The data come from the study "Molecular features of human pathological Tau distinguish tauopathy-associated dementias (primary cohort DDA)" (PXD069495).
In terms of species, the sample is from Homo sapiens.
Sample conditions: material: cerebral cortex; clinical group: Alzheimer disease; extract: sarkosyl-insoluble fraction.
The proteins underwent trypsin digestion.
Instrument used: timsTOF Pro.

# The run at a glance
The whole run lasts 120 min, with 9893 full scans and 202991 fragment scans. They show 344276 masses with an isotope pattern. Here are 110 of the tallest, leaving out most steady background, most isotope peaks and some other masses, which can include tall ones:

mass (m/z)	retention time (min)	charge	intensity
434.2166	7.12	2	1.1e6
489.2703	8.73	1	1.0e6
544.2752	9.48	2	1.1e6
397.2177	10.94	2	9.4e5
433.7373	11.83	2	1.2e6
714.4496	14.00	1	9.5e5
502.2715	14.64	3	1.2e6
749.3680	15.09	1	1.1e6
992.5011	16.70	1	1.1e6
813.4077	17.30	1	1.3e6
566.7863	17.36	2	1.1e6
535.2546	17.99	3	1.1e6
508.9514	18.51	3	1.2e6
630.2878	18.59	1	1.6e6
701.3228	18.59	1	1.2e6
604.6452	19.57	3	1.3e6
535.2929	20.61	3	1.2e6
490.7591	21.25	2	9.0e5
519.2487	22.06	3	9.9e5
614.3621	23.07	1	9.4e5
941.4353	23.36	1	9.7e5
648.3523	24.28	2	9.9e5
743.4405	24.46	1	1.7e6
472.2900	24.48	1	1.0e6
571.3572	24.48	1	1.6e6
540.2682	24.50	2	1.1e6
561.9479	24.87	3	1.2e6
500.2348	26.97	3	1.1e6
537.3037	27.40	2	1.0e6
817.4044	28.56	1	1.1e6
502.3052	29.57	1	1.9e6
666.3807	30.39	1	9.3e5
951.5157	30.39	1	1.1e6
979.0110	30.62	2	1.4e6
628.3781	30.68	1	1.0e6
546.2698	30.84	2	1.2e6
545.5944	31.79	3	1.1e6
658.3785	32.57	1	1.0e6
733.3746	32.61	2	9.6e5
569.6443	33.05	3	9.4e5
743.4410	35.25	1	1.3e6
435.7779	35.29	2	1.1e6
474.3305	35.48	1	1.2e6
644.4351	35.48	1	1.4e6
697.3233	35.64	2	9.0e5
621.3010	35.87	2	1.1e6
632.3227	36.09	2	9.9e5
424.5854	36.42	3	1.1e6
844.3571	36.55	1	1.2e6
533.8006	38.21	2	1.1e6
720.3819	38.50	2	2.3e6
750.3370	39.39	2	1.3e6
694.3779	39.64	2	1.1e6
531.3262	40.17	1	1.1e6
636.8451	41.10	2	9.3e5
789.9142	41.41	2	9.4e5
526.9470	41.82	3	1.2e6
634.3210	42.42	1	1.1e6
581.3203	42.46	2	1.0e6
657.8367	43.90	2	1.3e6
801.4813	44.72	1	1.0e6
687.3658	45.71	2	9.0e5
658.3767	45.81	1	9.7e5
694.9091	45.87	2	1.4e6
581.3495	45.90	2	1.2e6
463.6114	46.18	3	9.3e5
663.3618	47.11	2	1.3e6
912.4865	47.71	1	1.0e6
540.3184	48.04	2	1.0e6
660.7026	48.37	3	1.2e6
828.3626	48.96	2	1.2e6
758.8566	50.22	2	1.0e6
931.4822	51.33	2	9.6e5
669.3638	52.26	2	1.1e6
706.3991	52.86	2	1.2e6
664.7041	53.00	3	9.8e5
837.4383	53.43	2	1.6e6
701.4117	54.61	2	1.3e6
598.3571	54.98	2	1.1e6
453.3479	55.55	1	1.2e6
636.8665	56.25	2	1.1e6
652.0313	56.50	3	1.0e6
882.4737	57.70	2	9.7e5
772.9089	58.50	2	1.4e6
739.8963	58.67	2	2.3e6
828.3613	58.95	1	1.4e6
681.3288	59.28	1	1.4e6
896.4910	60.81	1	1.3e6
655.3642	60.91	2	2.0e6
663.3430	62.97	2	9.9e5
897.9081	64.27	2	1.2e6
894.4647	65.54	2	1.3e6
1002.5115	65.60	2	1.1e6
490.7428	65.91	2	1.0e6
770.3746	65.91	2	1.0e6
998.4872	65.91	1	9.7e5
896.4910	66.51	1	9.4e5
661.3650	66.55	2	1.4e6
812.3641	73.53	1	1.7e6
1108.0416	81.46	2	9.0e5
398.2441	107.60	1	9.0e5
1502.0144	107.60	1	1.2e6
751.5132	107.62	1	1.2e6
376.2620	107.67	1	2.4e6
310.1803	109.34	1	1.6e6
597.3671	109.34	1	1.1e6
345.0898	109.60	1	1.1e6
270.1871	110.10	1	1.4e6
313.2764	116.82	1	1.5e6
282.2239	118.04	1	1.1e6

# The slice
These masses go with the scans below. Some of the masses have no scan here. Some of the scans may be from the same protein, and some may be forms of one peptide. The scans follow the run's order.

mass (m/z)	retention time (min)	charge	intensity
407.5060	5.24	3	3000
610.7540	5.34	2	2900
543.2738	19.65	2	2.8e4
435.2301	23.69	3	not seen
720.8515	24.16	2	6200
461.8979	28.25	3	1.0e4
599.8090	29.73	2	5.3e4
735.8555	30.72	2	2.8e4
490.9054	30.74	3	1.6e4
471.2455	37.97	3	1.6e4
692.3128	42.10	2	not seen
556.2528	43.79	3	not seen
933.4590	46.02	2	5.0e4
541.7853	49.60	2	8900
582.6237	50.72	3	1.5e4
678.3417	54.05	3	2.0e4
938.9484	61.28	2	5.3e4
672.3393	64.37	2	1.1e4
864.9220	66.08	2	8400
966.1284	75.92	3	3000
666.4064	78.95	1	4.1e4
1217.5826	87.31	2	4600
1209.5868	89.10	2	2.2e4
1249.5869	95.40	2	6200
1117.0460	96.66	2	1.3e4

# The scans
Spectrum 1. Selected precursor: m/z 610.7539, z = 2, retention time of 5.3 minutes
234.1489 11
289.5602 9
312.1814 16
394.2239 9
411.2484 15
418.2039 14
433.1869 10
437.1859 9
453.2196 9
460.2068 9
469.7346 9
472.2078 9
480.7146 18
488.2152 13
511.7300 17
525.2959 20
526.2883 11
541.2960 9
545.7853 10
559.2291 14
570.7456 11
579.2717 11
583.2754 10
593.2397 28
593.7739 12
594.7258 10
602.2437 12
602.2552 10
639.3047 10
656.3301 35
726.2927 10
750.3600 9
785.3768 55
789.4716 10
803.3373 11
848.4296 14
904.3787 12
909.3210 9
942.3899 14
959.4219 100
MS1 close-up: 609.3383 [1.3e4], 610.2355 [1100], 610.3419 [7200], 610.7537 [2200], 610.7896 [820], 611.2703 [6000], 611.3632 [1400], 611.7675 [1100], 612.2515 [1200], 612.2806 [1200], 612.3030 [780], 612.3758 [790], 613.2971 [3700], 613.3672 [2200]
Proposed sequence: SC[+71.0371]C[+71.0371]EMNVHR - confident, 99%
Matched peaks: {"y(2)": 312.1814, "y(3)-NH3": 394.2239, "y(3)": 411.2484, "y(4)": 525.2959, "p-NH3^2+": 602.2437, "y(5)-NH3": 639.3047, "y(5)": 656.3301, "y(6)": 785.3768, "b(7)": 909.3210, "y(7)-NH3": 942.3899, "y(7)": 959.4219}

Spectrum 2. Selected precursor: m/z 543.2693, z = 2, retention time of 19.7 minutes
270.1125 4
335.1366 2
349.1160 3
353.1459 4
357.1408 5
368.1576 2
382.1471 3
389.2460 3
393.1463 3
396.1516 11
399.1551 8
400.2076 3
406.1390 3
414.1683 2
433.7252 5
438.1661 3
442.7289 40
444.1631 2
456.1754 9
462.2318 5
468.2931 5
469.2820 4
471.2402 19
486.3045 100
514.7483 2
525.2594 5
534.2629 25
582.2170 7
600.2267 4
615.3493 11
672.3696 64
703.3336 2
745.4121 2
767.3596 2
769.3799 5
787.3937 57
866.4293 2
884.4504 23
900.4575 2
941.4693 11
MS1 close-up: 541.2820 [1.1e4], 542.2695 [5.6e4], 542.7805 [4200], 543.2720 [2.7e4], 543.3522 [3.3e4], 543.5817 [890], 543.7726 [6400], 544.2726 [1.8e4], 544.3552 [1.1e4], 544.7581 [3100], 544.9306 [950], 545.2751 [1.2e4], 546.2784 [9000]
Proposed sequence: GSGPDGEPTIR - confident, 99%
Matched peaks: {"SGPD internal": 357.1408, "y(3)": 389.2460, "b(5)-H2O": 396.1516, "PDGE internal": 399.1551, "b(5)": 414.1683, "y(8)-H2O^2+": 433.7252, "y(8)^2+": 442.7289, "y(9)-H2O^2+": 462.2318, "y(4)-H2O": 468.2931, "y(4)-NH3": 469.2820, "y(9)^2+": 471.2402, "y(4)": 486.3045, "y(10)^2+": 514.7483, "p-H2O^2+": 534.2629, "b(7)-H2O": 582.2170, "b(7)": 600.2267, "y(5)": 615.3493, "y(6)": 672.3696, "y(7)-H2O": 769.3799, "y(7)": 787.3937, "y(8)-H2O": 866.4293, "y(8)": 884.4504, "y(9)": 941.4693}

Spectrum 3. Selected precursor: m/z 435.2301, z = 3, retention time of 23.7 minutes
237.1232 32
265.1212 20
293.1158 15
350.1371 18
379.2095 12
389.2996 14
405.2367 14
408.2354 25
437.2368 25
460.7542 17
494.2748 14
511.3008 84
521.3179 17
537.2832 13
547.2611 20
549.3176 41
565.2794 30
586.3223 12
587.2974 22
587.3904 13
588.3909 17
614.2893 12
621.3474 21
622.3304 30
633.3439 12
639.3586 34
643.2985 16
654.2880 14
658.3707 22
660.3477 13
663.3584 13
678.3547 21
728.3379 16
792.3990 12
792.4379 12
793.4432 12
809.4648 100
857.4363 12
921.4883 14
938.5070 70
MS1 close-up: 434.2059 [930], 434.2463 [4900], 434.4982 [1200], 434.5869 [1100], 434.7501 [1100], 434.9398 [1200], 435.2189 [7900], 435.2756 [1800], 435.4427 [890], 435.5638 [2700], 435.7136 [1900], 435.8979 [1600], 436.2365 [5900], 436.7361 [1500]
Proposed sequence: TTYEGLQHLNK - probable, 90%
Matched peaks: {"TY-CO internal": 237.1232, "TY internal": 265.1212, "YE internal": 293.1158, "YEG internal": 350.1371, "LQH internal": 379.2095, "y(7)^2+": 405.2367, "y(8)-H2O^2+": 460.7542, "y(4)-NH3": 494.2748, "y(4)": 511.3008, "y(5)-NH3": 622.3304, "y(5)": 639.3586, "y(7)-NH3": 792.4379, "y(7)-NH3 M+1": 793.4432, "y(7)": 809.4648, "y(8)-NH3": 921.4883, "y(8)": 938.5070}

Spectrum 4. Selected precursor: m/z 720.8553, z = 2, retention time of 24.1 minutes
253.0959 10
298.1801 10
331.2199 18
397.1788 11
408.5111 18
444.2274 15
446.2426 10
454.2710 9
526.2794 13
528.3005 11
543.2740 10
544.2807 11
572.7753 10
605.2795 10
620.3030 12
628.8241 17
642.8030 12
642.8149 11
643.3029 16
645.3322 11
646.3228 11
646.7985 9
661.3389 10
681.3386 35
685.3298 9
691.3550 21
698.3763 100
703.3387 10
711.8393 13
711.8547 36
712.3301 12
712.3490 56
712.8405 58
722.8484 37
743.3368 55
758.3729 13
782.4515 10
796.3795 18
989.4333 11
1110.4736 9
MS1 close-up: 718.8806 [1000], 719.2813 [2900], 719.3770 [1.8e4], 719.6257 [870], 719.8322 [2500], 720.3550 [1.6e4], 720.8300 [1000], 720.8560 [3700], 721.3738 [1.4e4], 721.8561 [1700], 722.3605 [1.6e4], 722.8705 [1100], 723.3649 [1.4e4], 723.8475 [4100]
Proposed sequence: PSLC[+71.0371]GVDHTERR - possible, 45% / anything else - possible, 55%
Matched peaks: {"DH internal": 253.0959, "b(3)": 298.1801, "y(2)": 331.2199, "LC[+71.0371]GV internal": 444.2274, "y(4)-NH3": 544.2807, "y(10)-NH3^2+": 620.3030, "y(10)^2+": 628.8241, "y(5)-NH3": 681.3386, "y(5)": 698.3763, "p-H2O^2+": 711.8547, "p-NH3^2+": 712.3490, "b(7)": 743.3368, "y(6)-NH3": 796.3795, "b(10)": 1110.4736}

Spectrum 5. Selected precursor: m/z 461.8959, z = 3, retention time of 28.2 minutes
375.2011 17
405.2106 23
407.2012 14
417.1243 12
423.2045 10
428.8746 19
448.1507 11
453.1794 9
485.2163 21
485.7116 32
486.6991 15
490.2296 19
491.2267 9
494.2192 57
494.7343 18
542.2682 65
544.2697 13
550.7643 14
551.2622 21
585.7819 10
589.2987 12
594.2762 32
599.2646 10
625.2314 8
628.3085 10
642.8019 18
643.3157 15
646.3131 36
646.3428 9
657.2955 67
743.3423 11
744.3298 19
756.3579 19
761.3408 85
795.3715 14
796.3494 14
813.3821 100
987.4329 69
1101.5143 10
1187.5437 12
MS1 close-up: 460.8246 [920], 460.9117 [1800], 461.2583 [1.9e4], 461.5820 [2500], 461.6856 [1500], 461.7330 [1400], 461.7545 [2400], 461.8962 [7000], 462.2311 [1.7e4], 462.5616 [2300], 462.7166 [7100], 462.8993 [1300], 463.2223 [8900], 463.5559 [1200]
Proposed sequence: VPSLC[+71.0371]GVDHTER - confident, 99%
Matched peaks: {"y(3)": 405.2106, "y(7)^2+": 407.2012, "y(11)^3+": 428.8746, "y(8)-H2O^2+": 485.2163, "y(8)-NH3^2+": 485.7116, "b(9)^2+": 490.2296, "y(8)^2+": 494.2192, "y(4)": 542.2682, "y(9)^2+": 550.7643, "y(10)^2+": 594.2762, "b(6)": 628.3085, "y(11)^2+": 642.8019, "y(5)": 657.2955, "y(6)": 756.3579, "y(7)-H2O": 795.3715, "y(7)-NH3": 796.3494, "y(7)": 813.3821, "y(8)": 987.4329, "y(10)": 1187.5437}

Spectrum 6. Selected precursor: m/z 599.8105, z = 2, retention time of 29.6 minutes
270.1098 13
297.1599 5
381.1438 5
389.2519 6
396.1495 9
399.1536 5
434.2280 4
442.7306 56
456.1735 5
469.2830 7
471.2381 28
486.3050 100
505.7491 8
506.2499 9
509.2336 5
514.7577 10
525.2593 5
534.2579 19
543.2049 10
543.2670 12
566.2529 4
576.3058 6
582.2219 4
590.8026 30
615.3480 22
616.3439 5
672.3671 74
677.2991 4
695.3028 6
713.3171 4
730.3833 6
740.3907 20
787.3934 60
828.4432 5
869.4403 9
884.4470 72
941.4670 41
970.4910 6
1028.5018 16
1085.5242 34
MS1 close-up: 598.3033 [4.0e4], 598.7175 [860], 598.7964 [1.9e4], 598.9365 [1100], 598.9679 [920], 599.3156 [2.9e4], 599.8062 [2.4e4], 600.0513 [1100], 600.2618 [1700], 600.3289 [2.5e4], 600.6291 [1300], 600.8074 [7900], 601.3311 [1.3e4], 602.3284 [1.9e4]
Relative to scan 2, the neutral mass is about 113.08 Da heavier. Recurring here: that scan's y(5), y(6), y(7), y(8), y(8)^2+, y(9), y(9)^2+ and y(10)^2+. Moved by the same mass: that scan's b(7) to 713.3171 (b(8) here).
Proposed sequence: LGSGPDGEPTIR - confident, 99%
Matched peaks: {"GPD internal": 270.1098, "b(4)-H2O": 297.1599, "y(3)": 389.2519, "PDGE internal": 399.1536, "y(8)^2+": 442.7306, "y(4)-NH3": 469.2830, "y(9)^2+": 471.2381, "y(4)": 486.3050, "y(10)-H2O^2+": 505.7491, "y(10)-NH3^2+": 506.2499, "b(6)-H2O": 509.2336, "y(10)^2+": 514.7577, "y(11)-H2O^2+": 534.2579, "y(11)^2+": 543.2670, "b(7)-H2O": 566.2529, "p-H2O^2+": 590.8026, "y(5)": 615.3480, "y(6)": 672.3671, "b(8)-H2O": 695.3028, "b(8)": 713.3171, "y(7)": 787.3934, "y(8)": 884.4470, "y(9)": 941.4670, "y(10)": 1028.5018, "y(11)": 1085.5242}

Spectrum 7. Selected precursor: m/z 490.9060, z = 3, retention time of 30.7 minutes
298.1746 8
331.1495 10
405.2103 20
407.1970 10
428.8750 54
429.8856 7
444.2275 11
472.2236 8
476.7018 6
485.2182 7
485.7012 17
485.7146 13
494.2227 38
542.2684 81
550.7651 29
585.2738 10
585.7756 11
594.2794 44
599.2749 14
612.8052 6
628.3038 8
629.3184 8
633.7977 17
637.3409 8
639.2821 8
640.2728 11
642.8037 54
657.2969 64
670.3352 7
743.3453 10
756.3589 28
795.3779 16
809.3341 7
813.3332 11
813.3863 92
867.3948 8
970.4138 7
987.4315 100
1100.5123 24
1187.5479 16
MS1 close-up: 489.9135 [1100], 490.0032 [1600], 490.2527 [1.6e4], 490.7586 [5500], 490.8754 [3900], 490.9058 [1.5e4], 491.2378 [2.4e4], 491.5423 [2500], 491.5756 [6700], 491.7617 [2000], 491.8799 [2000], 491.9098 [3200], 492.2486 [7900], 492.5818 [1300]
Relative to scan 5, the neutral mass is about 87.03 Da heavier. Shared peaks include scan 5's y(7)^2+, y(8), y(8)^2+, y(9)^2+, y(10), y(10)^2+, y(11)^2+ and y(11)^3+.
Proposed sequence: SVPSLC[+71.0371]GVDHTER - confident, 99%
Matched peaks: {"PSL internal": 298.1746, "y(3)": 405.2103, "y(7)^2+": 407.1970, "y(11)^3+": 428.8750, "LC[+71.0371]GV internal": 444.2275, "PSLC[+71.0371] internal": 472.2236, "y(8)-H2O^2+": 485.2182, "y(8)^2+": 494.2227, "y(4)": 542.2684, "y(9)^2+": 550.7651, "y(10)-H2O^2+": 585.2738, "y(10)-H2O^2+ M+1": 585.7756, "y(10)^2+": 594.2794, "y(11)-H2O^2+": 633.7977, "y(5)-H2O": 639.2821, "y(5)-NH3": 640.2728, "y(11)^2+": 642.8037, "y(5)": 657.2969, "y(6)": 756.3589, "y(7)-H2O": 795.3779, "y(7)": 813.3863, "y(8)-NH3": 970.4138, "y(8)": 987.4315, "y(9)": 1100.5123, "y(10)": 1187.5479}

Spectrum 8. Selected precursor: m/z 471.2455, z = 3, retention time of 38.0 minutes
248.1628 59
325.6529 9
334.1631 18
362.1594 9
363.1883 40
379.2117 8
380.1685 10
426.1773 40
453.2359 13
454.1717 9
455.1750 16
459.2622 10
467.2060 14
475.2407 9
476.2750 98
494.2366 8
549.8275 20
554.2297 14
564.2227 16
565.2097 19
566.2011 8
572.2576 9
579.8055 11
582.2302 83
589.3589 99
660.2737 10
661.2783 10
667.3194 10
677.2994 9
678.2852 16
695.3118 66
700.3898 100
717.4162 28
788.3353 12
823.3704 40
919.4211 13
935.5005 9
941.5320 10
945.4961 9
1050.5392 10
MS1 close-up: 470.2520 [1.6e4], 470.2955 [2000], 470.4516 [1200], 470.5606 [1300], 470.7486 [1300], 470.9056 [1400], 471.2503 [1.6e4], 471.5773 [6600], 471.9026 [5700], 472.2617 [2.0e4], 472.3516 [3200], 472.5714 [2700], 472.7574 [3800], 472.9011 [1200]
Proposed sequence: DSNHQLQLLDTK - confident, 99%
Matched peaks: {"y(2)": 248.1628, "y(3)": 363.1883, "HQL internal": 379.2117, "NHQ internal": 380.1685, "a(4)": 426.1773, "b(4)": 454.1717, "SNHQ internal": 467.2060, "y(4)": 476.2750, "b(5)-H2O": 564.2227, "b(5)-NH3": 565.2097, "b(5)": 582.2302, "y(5)": 589.3589, "a(6)": 667.3194, "b(6)-H2O": 677.2994, "b(6)-NH3": 678.2852, "b(6)": 695.3118, "y(6)-NH3": 700.3898, "y(6)": 717.4162, "b(7)": 823.3704, "b(8)-NH3": 919.4211, "y(8)-NH3": 941.5320}

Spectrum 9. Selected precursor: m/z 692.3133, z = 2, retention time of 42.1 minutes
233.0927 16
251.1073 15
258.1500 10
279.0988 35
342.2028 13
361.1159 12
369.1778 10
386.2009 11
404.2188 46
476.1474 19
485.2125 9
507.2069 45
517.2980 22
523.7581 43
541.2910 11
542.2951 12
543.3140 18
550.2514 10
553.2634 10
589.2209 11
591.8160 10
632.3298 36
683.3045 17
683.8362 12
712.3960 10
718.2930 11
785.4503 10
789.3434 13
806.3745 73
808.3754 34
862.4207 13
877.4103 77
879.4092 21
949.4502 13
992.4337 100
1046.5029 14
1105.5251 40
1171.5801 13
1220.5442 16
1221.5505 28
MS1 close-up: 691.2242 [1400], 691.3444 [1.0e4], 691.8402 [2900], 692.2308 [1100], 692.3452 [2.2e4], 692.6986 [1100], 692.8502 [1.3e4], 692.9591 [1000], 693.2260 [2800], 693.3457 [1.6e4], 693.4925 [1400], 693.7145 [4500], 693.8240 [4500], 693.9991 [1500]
Proposed sequence: YDLDAC[+71.0371]DIQEK - confident, 99%
Matched peaks: {"a(2)": 251.1073, "b(2)": 279.0988, "DAC[+71.0371] internal": 361.1159, "y(3)-H2O": 386.2009, "y(3)": 404.2188, "DAC[+71.0371]D internal": 476.1474, "b(4)": 507.2069, "y(4)": 517.2980, "y(9)^2+": 553.2634, "y(5)": 632.3298, "p-H2O^2+": 683.3045, "y(6)-NH3": 789.3434, "y(6)": 806.3745, "y(7)": 877.4103, "y(8)": 992.4337, "y(9)": 1105.5251, "y(10)": 1220.5442}

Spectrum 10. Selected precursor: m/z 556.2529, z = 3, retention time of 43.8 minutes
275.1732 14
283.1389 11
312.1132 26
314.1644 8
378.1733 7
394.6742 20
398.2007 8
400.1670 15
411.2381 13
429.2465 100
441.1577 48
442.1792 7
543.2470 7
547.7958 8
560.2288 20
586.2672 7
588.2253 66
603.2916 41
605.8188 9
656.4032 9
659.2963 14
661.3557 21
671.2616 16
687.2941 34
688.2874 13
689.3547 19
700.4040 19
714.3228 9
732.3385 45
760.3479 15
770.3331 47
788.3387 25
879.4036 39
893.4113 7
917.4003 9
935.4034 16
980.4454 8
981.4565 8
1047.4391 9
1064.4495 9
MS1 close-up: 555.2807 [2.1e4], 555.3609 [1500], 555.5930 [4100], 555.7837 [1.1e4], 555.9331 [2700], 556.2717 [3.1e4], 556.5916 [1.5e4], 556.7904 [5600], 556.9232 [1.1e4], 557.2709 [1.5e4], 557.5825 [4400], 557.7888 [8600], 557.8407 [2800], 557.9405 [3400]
Proposed sequence: C[+71.0371]HEFVTFEC[+71.0371]PGAGK - confident, 99%
Matched peaks: {"y(3)": 275.1732, "PGAG internal": 283.1389, "b(2)": 312.1132, "b(6)^2+": 394.6742, "C[+71.0371]PGA internal": 400.1670, "y(5)": 429.2465, "b(3)": 441.1577, "a(4)": 560.2288, "y(6)-NH3": 586.2672, "b(4)": 588.2253, "y(6)": 603.2916, "a(5)": 659.2963, "b(5)": 687.2941, "y(7)-H2O": 714.3228, "y(7)": 732.3385, "a(6)": 760.3479, "b(6)-H2O": 770.3331, "b(6)": 788.3387, "y(8)": 879.4036, "b(7)-H2O": 917.4003, "b(7)": 935.4034, "y(9)": 980.4454, "y(9) M+1": 981.4565, "b(8)": 1064.4495}

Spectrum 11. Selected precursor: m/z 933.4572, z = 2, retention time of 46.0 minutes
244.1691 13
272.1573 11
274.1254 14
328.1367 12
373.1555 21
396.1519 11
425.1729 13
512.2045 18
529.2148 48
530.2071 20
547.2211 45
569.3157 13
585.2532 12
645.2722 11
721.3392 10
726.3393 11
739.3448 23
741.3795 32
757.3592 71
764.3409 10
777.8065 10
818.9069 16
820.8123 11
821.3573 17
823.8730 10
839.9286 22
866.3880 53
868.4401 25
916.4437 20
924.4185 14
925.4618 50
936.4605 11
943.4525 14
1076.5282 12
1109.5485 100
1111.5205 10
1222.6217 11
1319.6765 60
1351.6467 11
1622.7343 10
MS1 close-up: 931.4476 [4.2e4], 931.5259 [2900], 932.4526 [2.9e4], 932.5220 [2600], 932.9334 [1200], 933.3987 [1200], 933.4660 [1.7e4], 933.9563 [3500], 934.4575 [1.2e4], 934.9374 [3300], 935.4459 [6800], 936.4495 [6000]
Proposed sequence: MGPSSSPIPSPSPSPTDPK - probable, 90%
Matched peaks: {"y(2)": 244.1691, "b(4)": 373.1555, "b(6)-H2O": 529.2148, "b(6)": 547.2211, "b(8)-H2O": 739.3448, "y(7)": 741.3795, "b(8)": 757.3592, "y(9)": 925.4618, "y(11)": 1109.5485, "y(12)": 1222.6217, "y(13)": 1319.6765, "b(17)": 1622.7343}

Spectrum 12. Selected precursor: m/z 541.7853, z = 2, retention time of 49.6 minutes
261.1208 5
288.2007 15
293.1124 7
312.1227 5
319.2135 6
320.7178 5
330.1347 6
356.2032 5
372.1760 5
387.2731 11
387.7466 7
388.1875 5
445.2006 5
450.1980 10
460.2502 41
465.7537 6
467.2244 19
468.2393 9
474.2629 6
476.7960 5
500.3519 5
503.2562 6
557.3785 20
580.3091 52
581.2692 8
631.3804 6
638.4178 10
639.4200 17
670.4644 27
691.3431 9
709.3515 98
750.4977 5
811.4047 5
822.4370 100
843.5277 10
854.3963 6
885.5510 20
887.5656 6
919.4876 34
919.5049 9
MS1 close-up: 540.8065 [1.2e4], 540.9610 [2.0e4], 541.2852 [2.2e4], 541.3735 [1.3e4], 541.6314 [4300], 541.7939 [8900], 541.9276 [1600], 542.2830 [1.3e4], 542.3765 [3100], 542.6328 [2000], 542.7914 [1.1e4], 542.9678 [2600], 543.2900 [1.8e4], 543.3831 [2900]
Proposed sequence: YPLELYER - confident, 99%
Matched peaks: {"b(2)": 261.1208, "YE internal": 293.1124, "y(3)-NH3": 450.1980, "y(7)^2+": 460.2502, "y(3)": 467.2244, "y(4)": 580.3091, "y(5)-H2O": 691.3431, "y(5)": 709.3515, "y(6)": 822.4370, "y(7)": 919.4876}

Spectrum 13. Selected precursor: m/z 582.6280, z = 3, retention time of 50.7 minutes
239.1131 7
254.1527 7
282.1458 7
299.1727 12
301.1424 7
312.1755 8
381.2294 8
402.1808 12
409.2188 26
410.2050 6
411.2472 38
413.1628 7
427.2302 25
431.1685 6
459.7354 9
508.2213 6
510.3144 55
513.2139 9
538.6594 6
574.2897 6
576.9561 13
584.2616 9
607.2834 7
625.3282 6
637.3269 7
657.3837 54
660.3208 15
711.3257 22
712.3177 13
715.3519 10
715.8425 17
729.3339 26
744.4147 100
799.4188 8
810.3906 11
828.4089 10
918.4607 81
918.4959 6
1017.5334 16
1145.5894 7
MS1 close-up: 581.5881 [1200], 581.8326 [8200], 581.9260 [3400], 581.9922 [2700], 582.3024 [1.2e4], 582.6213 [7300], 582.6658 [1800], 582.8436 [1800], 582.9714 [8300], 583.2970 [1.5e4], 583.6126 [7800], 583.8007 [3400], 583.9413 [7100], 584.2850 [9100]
Proposed sequence: QGLQC[+71.0371]QVC[+71.0371]SFVVHR - confident, 99%
Matched peaks: {"b(3)-NH3": 282.1458, "b(3)": 299.1727, "y(2)": 312.1755, "C[+71.0371]QV internal": 402.1808, "b(4)-H2O": 409.2188, "b(4)-NH3": 410.2050, "y(3)": 411.2472, "b(4)": 427.2302, "QC[+71.0371]Q internal": 431.1685, "y(7)^2+": 459.7354, "VC[+71.0371]SF internal": 508.2213, "y(4)": 510.3144, "y(5)": 657.3837, "y(10)^2+": 660.3208, "b(6)-H2O": 711.3257, "y(11)-H2O^2+": 715.3519, "y(11)-NH3^2+": 715.8425, "b(6)": 729.3339, "y(6)": 744.4147, "b(7)-H2O": 810.3906, "b(7)": 828.4089, "y(7)": 918.4607, "y(8)": 1017.5334, "y(9)": 1145.5894}

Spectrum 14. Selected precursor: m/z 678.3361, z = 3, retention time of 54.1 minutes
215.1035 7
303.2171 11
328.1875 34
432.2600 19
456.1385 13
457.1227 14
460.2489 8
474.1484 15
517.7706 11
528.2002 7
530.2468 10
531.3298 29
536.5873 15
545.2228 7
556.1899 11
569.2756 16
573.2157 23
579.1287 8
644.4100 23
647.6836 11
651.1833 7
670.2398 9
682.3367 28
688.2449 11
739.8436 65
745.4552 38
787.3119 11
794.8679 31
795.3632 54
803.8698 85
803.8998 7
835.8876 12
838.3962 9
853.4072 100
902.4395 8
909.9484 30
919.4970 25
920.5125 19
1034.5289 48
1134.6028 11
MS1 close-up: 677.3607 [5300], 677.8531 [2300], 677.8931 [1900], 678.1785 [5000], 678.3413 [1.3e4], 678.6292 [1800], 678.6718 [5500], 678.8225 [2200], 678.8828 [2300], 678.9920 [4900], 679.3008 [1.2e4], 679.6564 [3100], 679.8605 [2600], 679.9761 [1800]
Proposed sequence: DVIVQDDDVDC[+71.0371]TLVEKR - confident, 99%
Matched peaks: {"b(2)": 215.1035, "y(2)": 303.2171, "b(3)": 328.1875, "y(3)": 432.2600, "y(7)^2+": 460.2489, "QDDD internal": 474.1484, "y(8)^2+": 517.7706, "y(4)": 531.3298, "y(14)^3+": 569.2756, "y(5)": 644.4100, "y(11)^2+": 682.3367, "y(12)^2+": 739.8436, "y(6)": 745.4552, "y(13)-H2O^2+": 794.8679, "y(13)-NH3^2+": 795.3632, "y(13)^2+": 803.8698, "y(14)^2+": 853.4072, "y(15)^2+": 909.9484, "y(7)": 919.4970, "y(8)": 1034.5289}

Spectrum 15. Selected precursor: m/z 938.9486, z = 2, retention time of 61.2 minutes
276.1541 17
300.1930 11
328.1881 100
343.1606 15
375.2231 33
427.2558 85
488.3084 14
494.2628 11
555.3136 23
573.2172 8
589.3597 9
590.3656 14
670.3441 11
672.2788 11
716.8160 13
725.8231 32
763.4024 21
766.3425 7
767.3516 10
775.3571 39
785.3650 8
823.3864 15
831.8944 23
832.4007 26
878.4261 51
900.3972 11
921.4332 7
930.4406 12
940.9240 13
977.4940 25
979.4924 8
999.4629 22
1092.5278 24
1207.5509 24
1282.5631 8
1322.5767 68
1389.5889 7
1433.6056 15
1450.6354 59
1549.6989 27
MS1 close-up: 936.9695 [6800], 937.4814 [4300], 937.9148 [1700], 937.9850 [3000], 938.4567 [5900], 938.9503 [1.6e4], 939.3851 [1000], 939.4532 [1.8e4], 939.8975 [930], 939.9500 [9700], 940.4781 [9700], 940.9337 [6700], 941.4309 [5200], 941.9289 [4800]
Relative to scan 14, this peptide measures about 156.10 Da lighter. The peaks in common include scan 14's b(3). Shifted by that mass: scan 14's y(3) to 276.1541 (y(2) here), y(4) to 375.2231 (y(3) here), y(5) to 488.3084 (y(4) here), y(6) to 589.3597 (y(5) here), y(7) to 763.4024 (y(6) here).
Proposed sequence: DVIVQDDDVDC[+71.0371]TLVEK - confident, 99%
Matched peaks: {"y(2)": 276.1541, "a(3)": 300.1930, "b(3)": 328.1881, "VQD internal": 343.1606, "y(3)": 375.2231, "b(4)": 427.2558, "y(4)": 488.3084, "b(5)": 555.3136, "y(5)": 589.3597, "b(6)": 670.3441, "y(12)-H2O^2+": 716.8160, "y(12)^2+": 725.8231, "y(6)": 763.4024, "y(13)-H2O^2+": 766.3425, "b(7)-H2O": 767.3516, "y(13)^2+": 775.3571, "b(7)": 785.3650, "y(14)-NH3^2+": 823.3864, "y(14)^2+": 831.8944, "y(14)^2+ M+1": 832.4007, "y(7)": 878.4261, "b(8)": 900.3972, "p-NH3^2+": 930.4406, "y(8)": 977.4940, "b(9)": 999.4629, "y(9)": 1092.5278, "y(10)": 1207.5509, "y(11)": 1322.5767, "b(12)": 1389.5889, "y(12)-NH3": 1433.6056, "y(12)": 1450.6354, "y(13)": 1549.6989}

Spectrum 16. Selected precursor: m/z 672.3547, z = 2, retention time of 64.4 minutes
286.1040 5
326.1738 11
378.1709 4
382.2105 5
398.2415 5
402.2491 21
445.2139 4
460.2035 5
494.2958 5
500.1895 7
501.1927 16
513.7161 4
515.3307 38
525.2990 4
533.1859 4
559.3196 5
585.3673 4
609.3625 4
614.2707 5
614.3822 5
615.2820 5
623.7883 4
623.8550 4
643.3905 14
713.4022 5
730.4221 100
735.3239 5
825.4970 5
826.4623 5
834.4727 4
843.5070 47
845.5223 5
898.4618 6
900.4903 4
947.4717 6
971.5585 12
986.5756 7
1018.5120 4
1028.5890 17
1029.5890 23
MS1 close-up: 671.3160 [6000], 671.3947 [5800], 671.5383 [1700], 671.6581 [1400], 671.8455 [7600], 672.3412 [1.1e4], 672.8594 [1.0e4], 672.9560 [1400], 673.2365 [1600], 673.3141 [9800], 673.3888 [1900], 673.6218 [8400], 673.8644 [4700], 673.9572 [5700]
Proposed sequence: DAEGQISQLLNR - confident, 99%
Matched peaks: {"y(3)": 402.2491, "b(5)": 501.1927, "y(4)": 515.3307, "b(6)": 614.2707, "y(5)": 643.3905, "y(6)-NH3": 713.4022, "y(6)": 730.4221, "y(7)-H2O": 825.4970, "y(7)": 843.5070, "y(8)": 971.5585, "y(9)": 1028.5890}

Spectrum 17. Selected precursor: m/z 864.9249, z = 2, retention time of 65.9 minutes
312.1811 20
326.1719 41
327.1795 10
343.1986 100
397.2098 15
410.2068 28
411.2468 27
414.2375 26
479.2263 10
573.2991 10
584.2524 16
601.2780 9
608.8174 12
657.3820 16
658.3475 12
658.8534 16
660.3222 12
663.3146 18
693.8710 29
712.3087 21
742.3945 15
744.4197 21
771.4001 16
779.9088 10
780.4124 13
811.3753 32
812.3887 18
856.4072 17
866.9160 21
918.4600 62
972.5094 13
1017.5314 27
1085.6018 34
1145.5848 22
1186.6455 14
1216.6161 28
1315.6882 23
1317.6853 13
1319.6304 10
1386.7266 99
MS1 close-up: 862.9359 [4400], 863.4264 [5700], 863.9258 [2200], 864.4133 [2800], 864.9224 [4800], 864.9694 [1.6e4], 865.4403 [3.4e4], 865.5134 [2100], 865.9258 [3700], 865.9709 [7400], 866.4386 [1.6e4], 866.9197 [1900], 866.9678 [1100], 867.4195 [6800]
Compared with scan 13, this peptide measures about 17.03 Da lighter. Shared peaks include scan 13's y(2), y(3), y(5), y(6), y(7), y(8), y(9) and y(10)^2+. Shifted by that mass: scan 13's b(4) to 410.2068, b(6) to 712.3087, b(7) to 811.3753.
Proposed sequence: [-17.0265]-QGLQC[+71.0371]QVC[+71.0371]SFVVHR - confident, 99%
Matched peaks: {"y(2)": 312.1811, "b(4)": 410.2068, "y(3)": 411.2468, "y(9)^2+": 573.2991, "b(5)": 584.2524, "y(5)": 657.3820, "y(10)^2+": 660.3222, "b(6)": 712.3087, "y(6)": 744.4197, "b(7)": 811.3753, "p-NH3^2+": 856.4072, "y(7)": 918.4600, "y(8)": 1017.5314, "y(9)": 1145.5848, "y(10)": 1319.6304}

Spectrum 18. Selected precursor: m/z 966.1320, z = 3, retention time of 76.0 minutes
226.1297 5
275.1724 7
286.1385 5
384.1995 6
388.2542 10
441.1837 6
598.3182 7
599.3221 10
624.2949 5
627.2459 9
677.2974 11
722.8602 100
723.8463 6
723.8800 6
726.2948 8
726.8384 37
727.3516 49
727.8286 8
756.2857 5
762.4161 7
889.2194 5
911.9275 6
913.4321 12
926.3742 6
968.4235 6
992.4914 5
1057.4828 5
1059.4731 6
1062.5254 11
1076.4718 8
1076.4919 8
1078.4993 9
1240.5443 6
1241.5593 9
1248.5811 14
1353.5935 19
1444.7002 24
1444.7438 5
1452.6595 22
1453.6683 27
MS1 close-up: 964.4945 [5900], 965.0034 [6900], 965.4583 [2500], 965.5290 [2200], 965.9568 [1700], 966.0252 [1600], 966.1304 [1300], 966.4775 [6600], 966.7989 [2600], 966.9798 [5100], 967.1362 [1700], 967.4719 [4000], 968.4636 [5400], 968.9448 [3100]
Proposed sequence: LLNQEEGEYYNVPVADADNC[+71.0371]SLLQK - probable, 90%
Matched peaks: {"y(2)": 275.1724, "VAD internal": 286.1385, "y(3)": 388.2542, "b(5)": 598.3182, "y(13)^2+": 722.8602, "b(6)": 727.3516, "y(6)": 762.4161, "b(8)": 913.4321, "y(17)^2+": 992.4914, "b(9)-NH3": 1059.4731, "y(9)": 1062.5254, "b(9)": 1076.4919, "y(11)": 1248.5811, "b(11)": 1353.5935, "y(13)": 1444.7002, "b(12)": 1452.6595, "b(12) M+1": 1453.6683}

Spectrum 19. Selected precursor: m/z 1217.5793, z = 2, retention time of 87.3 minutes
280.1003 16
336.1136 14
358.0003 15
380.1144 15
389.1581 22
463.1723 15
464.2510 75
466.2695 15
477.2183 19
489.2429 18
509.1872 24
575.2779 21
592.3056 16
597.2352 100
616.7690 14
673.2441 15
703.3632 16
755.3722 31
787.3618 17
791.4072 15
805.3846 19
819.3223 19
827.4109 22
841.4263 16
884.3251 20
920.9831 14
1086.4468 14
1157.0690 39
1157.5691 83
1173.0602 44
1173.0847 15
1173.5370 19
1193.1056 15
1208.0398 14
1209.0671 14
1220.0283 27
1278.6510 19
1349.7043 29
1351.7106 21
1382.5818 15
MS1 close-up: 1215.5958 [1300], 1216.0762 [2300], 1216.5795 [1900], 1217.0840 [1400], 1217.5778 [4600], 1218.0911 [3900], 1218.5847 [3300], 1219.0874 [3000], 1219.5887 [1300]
Proposed sequence: none found

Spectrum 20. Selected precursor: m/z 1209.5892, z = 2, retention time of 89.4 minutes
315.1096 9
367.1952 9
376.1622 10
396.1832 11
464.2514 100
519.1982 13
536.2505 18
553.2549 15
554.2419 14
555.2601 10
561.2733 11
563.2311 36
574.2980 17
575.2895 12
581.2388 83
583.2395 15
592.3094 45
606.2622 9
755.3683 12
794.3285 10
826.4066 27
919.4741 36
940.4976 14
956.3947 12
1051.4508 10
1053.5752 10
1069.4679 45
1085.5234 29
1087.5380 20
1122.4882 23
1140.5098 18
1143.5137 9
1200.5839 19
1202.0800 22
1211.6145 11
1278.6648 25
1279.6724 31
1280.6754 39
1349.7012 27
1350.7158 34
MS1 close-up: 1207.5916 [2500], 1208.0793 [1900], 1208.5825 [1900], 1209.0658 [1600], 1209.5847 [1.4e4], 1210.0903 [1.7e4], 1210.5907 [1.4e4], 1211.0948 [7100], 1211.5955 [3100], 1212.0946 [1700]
Proposed sequence: TFC[+71.0371]GTPDYIAPEIIAYQPYGK - confident, 99%
Matched peaks: {"y(3)": 367.1952, "y(4)": 464.2514, "b(5)-H2O": 563.2311, "y(5)-NH3": 575.2895, "b(5)": 581.2388, "y(5)": 592.3094, "y(6)": 755.3683, "y(7)": 826.4066, "y(16)^2+": 919.4741, "b(8)": 956.3947, "b(9)-H2O": 1051.4508, "b(9)": 1069.4679, "y(19)^2+": 1085.5234, "b(10)-H2O": 1122.4882, "b(10)": 1140.5098, "p-H2O^2+": 1200.5839, "y(11)": 1278.6648, "y(11) M+1": 1279.6724, "y(11) M+2": 1280.6754, "y(12)": 1349.7012, "y(12) M+1": 1350.7158}

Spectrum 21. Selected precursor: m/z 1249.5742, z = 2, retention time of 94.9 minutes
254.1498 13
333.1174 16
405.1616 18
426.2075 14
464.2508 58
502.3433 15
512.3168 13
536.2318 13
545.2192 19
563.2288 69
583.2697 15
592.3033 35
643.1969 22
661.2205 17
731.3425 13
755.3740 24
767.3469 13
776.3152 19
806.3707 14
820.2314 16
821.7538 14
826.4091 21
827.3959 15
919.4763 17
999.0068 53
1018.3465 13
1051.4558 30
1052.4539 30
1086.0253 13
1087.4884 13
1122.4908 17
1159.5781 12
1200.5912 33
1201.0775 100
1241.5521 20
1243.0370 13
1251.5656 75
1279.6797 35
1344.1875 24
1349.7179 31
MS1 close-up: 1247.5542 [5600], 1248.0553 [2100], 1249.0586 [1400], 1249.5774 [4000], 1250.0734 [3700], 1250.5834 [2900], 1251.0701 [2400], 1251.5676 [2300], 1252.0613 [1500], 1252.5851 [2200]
Against scan 20, this peptide measures about 79.97 Da heavier. Shared peaks include that scan's y(4), y(5), y(6), y(7), y(12) and y(16)^2+.
Proposed sequence: T[+79.9663]FC[+71.0371]GTPDYIAPEIIAYQPYGK - likely, 75% / TFC[+71.0371]GT[+79.9663]PDYIAPEIIAYQPYGK - unlikely, 15%
Too few site-determining ions to place the modification firmly.
Matched peaks, assuming the first: {"b(3)-H3PO4": 405.1616, "y(4)": 464.2508, "b(5)-H3PO4": 563.2288, "y(5)": 592.3033, "b(5)-H2O": 643.1969, "y(6)": 755.3740, "y(7)": 826.4091, "y(16)^2+": 919.4763, "b(8)-H2O": 1018.3465, "b(9)-H3PO4": 1051.4558, "b(9)-H3PO4 M+1": 1052.4539, "b(10)-H3PO4": 1122.4908, "p-H3PO4^2+": 1200.5912, "y(12)": 1349.7179}

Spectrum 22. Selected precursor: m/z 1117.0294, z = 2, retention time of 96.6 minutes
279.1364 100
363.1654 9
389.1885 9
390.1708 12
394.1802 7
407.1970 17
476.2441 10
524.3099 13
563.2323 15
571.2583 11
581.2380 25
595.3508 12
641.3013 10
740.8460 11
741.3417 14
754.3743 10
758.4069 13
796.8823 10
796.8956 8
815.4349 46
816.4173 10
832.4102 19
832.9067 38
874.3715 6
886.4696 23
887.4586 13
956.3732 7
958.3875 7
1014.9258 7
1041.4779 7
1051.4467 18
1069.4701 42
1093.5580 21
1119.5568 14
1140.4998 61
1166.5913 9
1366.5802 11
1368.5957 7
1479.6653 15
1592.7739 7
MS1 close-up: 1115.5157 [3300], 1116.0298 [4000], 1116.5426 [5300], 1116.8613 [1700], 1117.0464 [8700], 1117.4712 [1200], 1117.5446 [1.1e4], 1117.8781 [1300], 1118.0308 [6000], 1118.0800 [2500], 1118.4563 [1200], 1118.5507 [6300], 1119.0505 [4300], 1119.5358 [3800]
Compared with scan 20, the neutral mass is about 185.12 Da lighter. Shared peaks include that scan's b(5), b(8), b(9) and b(10). Moved by the same mass: that scan's y(4) to 279.1364 (y(2) here), y(5) to 407.1970 (y(3) here), y(7) to 641.3013 (y(5) here), y(11) to 1093.5580 (y(9) here).
Proposed sequence: TFC[+71.0371]GTPDYIAPEIIAYQPY - confident, 99%
Matched peaks: {"y(2)": 279.1364, "AYQ internal": 363.1654, "y(3)-NH3": 390.1708, "y(3)": 407.1970, "PEIIA internal": 524.3099, "b(5)-H2O": 563.2323, "b(5)": 581.2380, "y(5)": 641.3013, "y(6)": 754.3743, "b(8)": 956.3732, "a(9)": 1041.4779, "b(9)-H2O": 1051.4467, "b(9)": 1069.4701, "y(9)": 1093.5580, "b(10)": 1140.4998, "b(12)": 1366.5802, "b(13)": 1479.6653, "b(14)": 1592.7739}

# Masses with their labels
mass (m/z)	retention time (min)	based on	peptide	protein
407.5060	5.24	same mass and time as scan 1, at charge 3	SC[+71.0371]C[+71.0371]EMNVHR	PRKCG
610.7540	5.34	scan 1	SC[+71.0371]C[+71.0371]EMNVHR	PRKCG
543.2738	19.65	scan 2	GSGPDGEPTIR	PRKCG
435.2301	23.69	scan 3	TTYEGLQHLNK	FAM81A
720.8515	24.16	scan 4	PSLC[+71.0371]GVDHTERR (only a guess)	PRKCG, if the peptide is right
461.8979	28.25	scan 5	VPSLC[+71.0371]GVDHTER	PRKCG
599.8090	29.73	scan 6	LGSGPDGEPTIR	PRKCG
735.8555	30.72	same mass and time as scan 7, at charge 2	SVPSLC[+71.0371]GVDHTER	PRKCG
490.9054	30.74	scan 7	SVPSLC[+71.0371]GVDHTER	PRKCG
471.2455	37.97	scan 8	DSNHQLQLLDTK	FAM81A
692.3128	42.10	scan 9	YDLDAC[+71.0371]DIQEK	GAK
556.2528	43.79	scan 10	C[+71.0371]HEFVTFEC[+71.0371]PGAGK	PRKCG
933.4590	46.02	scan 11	MGPSSSPIPSPSPSPTDPK	PRKCG
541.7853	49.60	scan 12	YPLELYER	PRKCG
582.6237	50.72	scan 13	QGLQC[+71.0371]QVC[+71.0371]SFVVHR	PRKCG
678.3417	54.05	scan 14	DVIVQDDDVDC[+71.0371]TLVEKR	PRKCG
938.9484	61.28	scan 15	DVIVQDDDVDC[+71.0371]TLVEK	PRKCG
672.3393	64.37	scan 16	DAEGQISQLLNR	FAM81A
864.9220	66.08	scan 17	[-17.0265]-QGLQC[+71.0371]QVC[+71.0371]SFVVHR	PRKCG
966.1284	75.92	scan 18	LLNQEEGEYYNVPVADADNC[+71.0371]SLLQK	PRKCG
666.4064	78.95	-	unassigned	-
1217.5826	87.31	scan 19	unassigned	-
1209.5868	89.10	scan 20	TFC[+71.0371]GTPDYIAPEIIAYQPYGK	PRKCG (or a close relative)
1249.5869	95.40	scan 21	T[+79.9663]FC[+71.0371]GTPDYIAPEIIAYQPYGK (site uncertain)	PRKCG (or a close relative)
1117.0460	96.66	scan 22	TFC[+71.0371]GTPDYIAPEIIAYQPY	PRKCG (or a close relative)

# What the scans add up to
- Scans 1, 2, 5, 6, 7, 10, 11, 12, 13, 14, 15, 17, 18, 20, 21 and 22: 14 peptides of Protein kinase C gamma type (PRKCG, P05129). These scans cover residues 62-75, 77-90, 132-140, 145-157, 277-301, 307-314, 317-335, 385-401, 514-534 and 598-609 of its 697 residues. 2 of the peptides could also come from a close relative. Scan 4 may belong here too.
- Scans 3, 8 and 16: 3 peptides of Protein FAM81A (FAM81A, Q8TBF8). These scans cover residues 152-162, 177-188 and 206-217 of its 368 residues.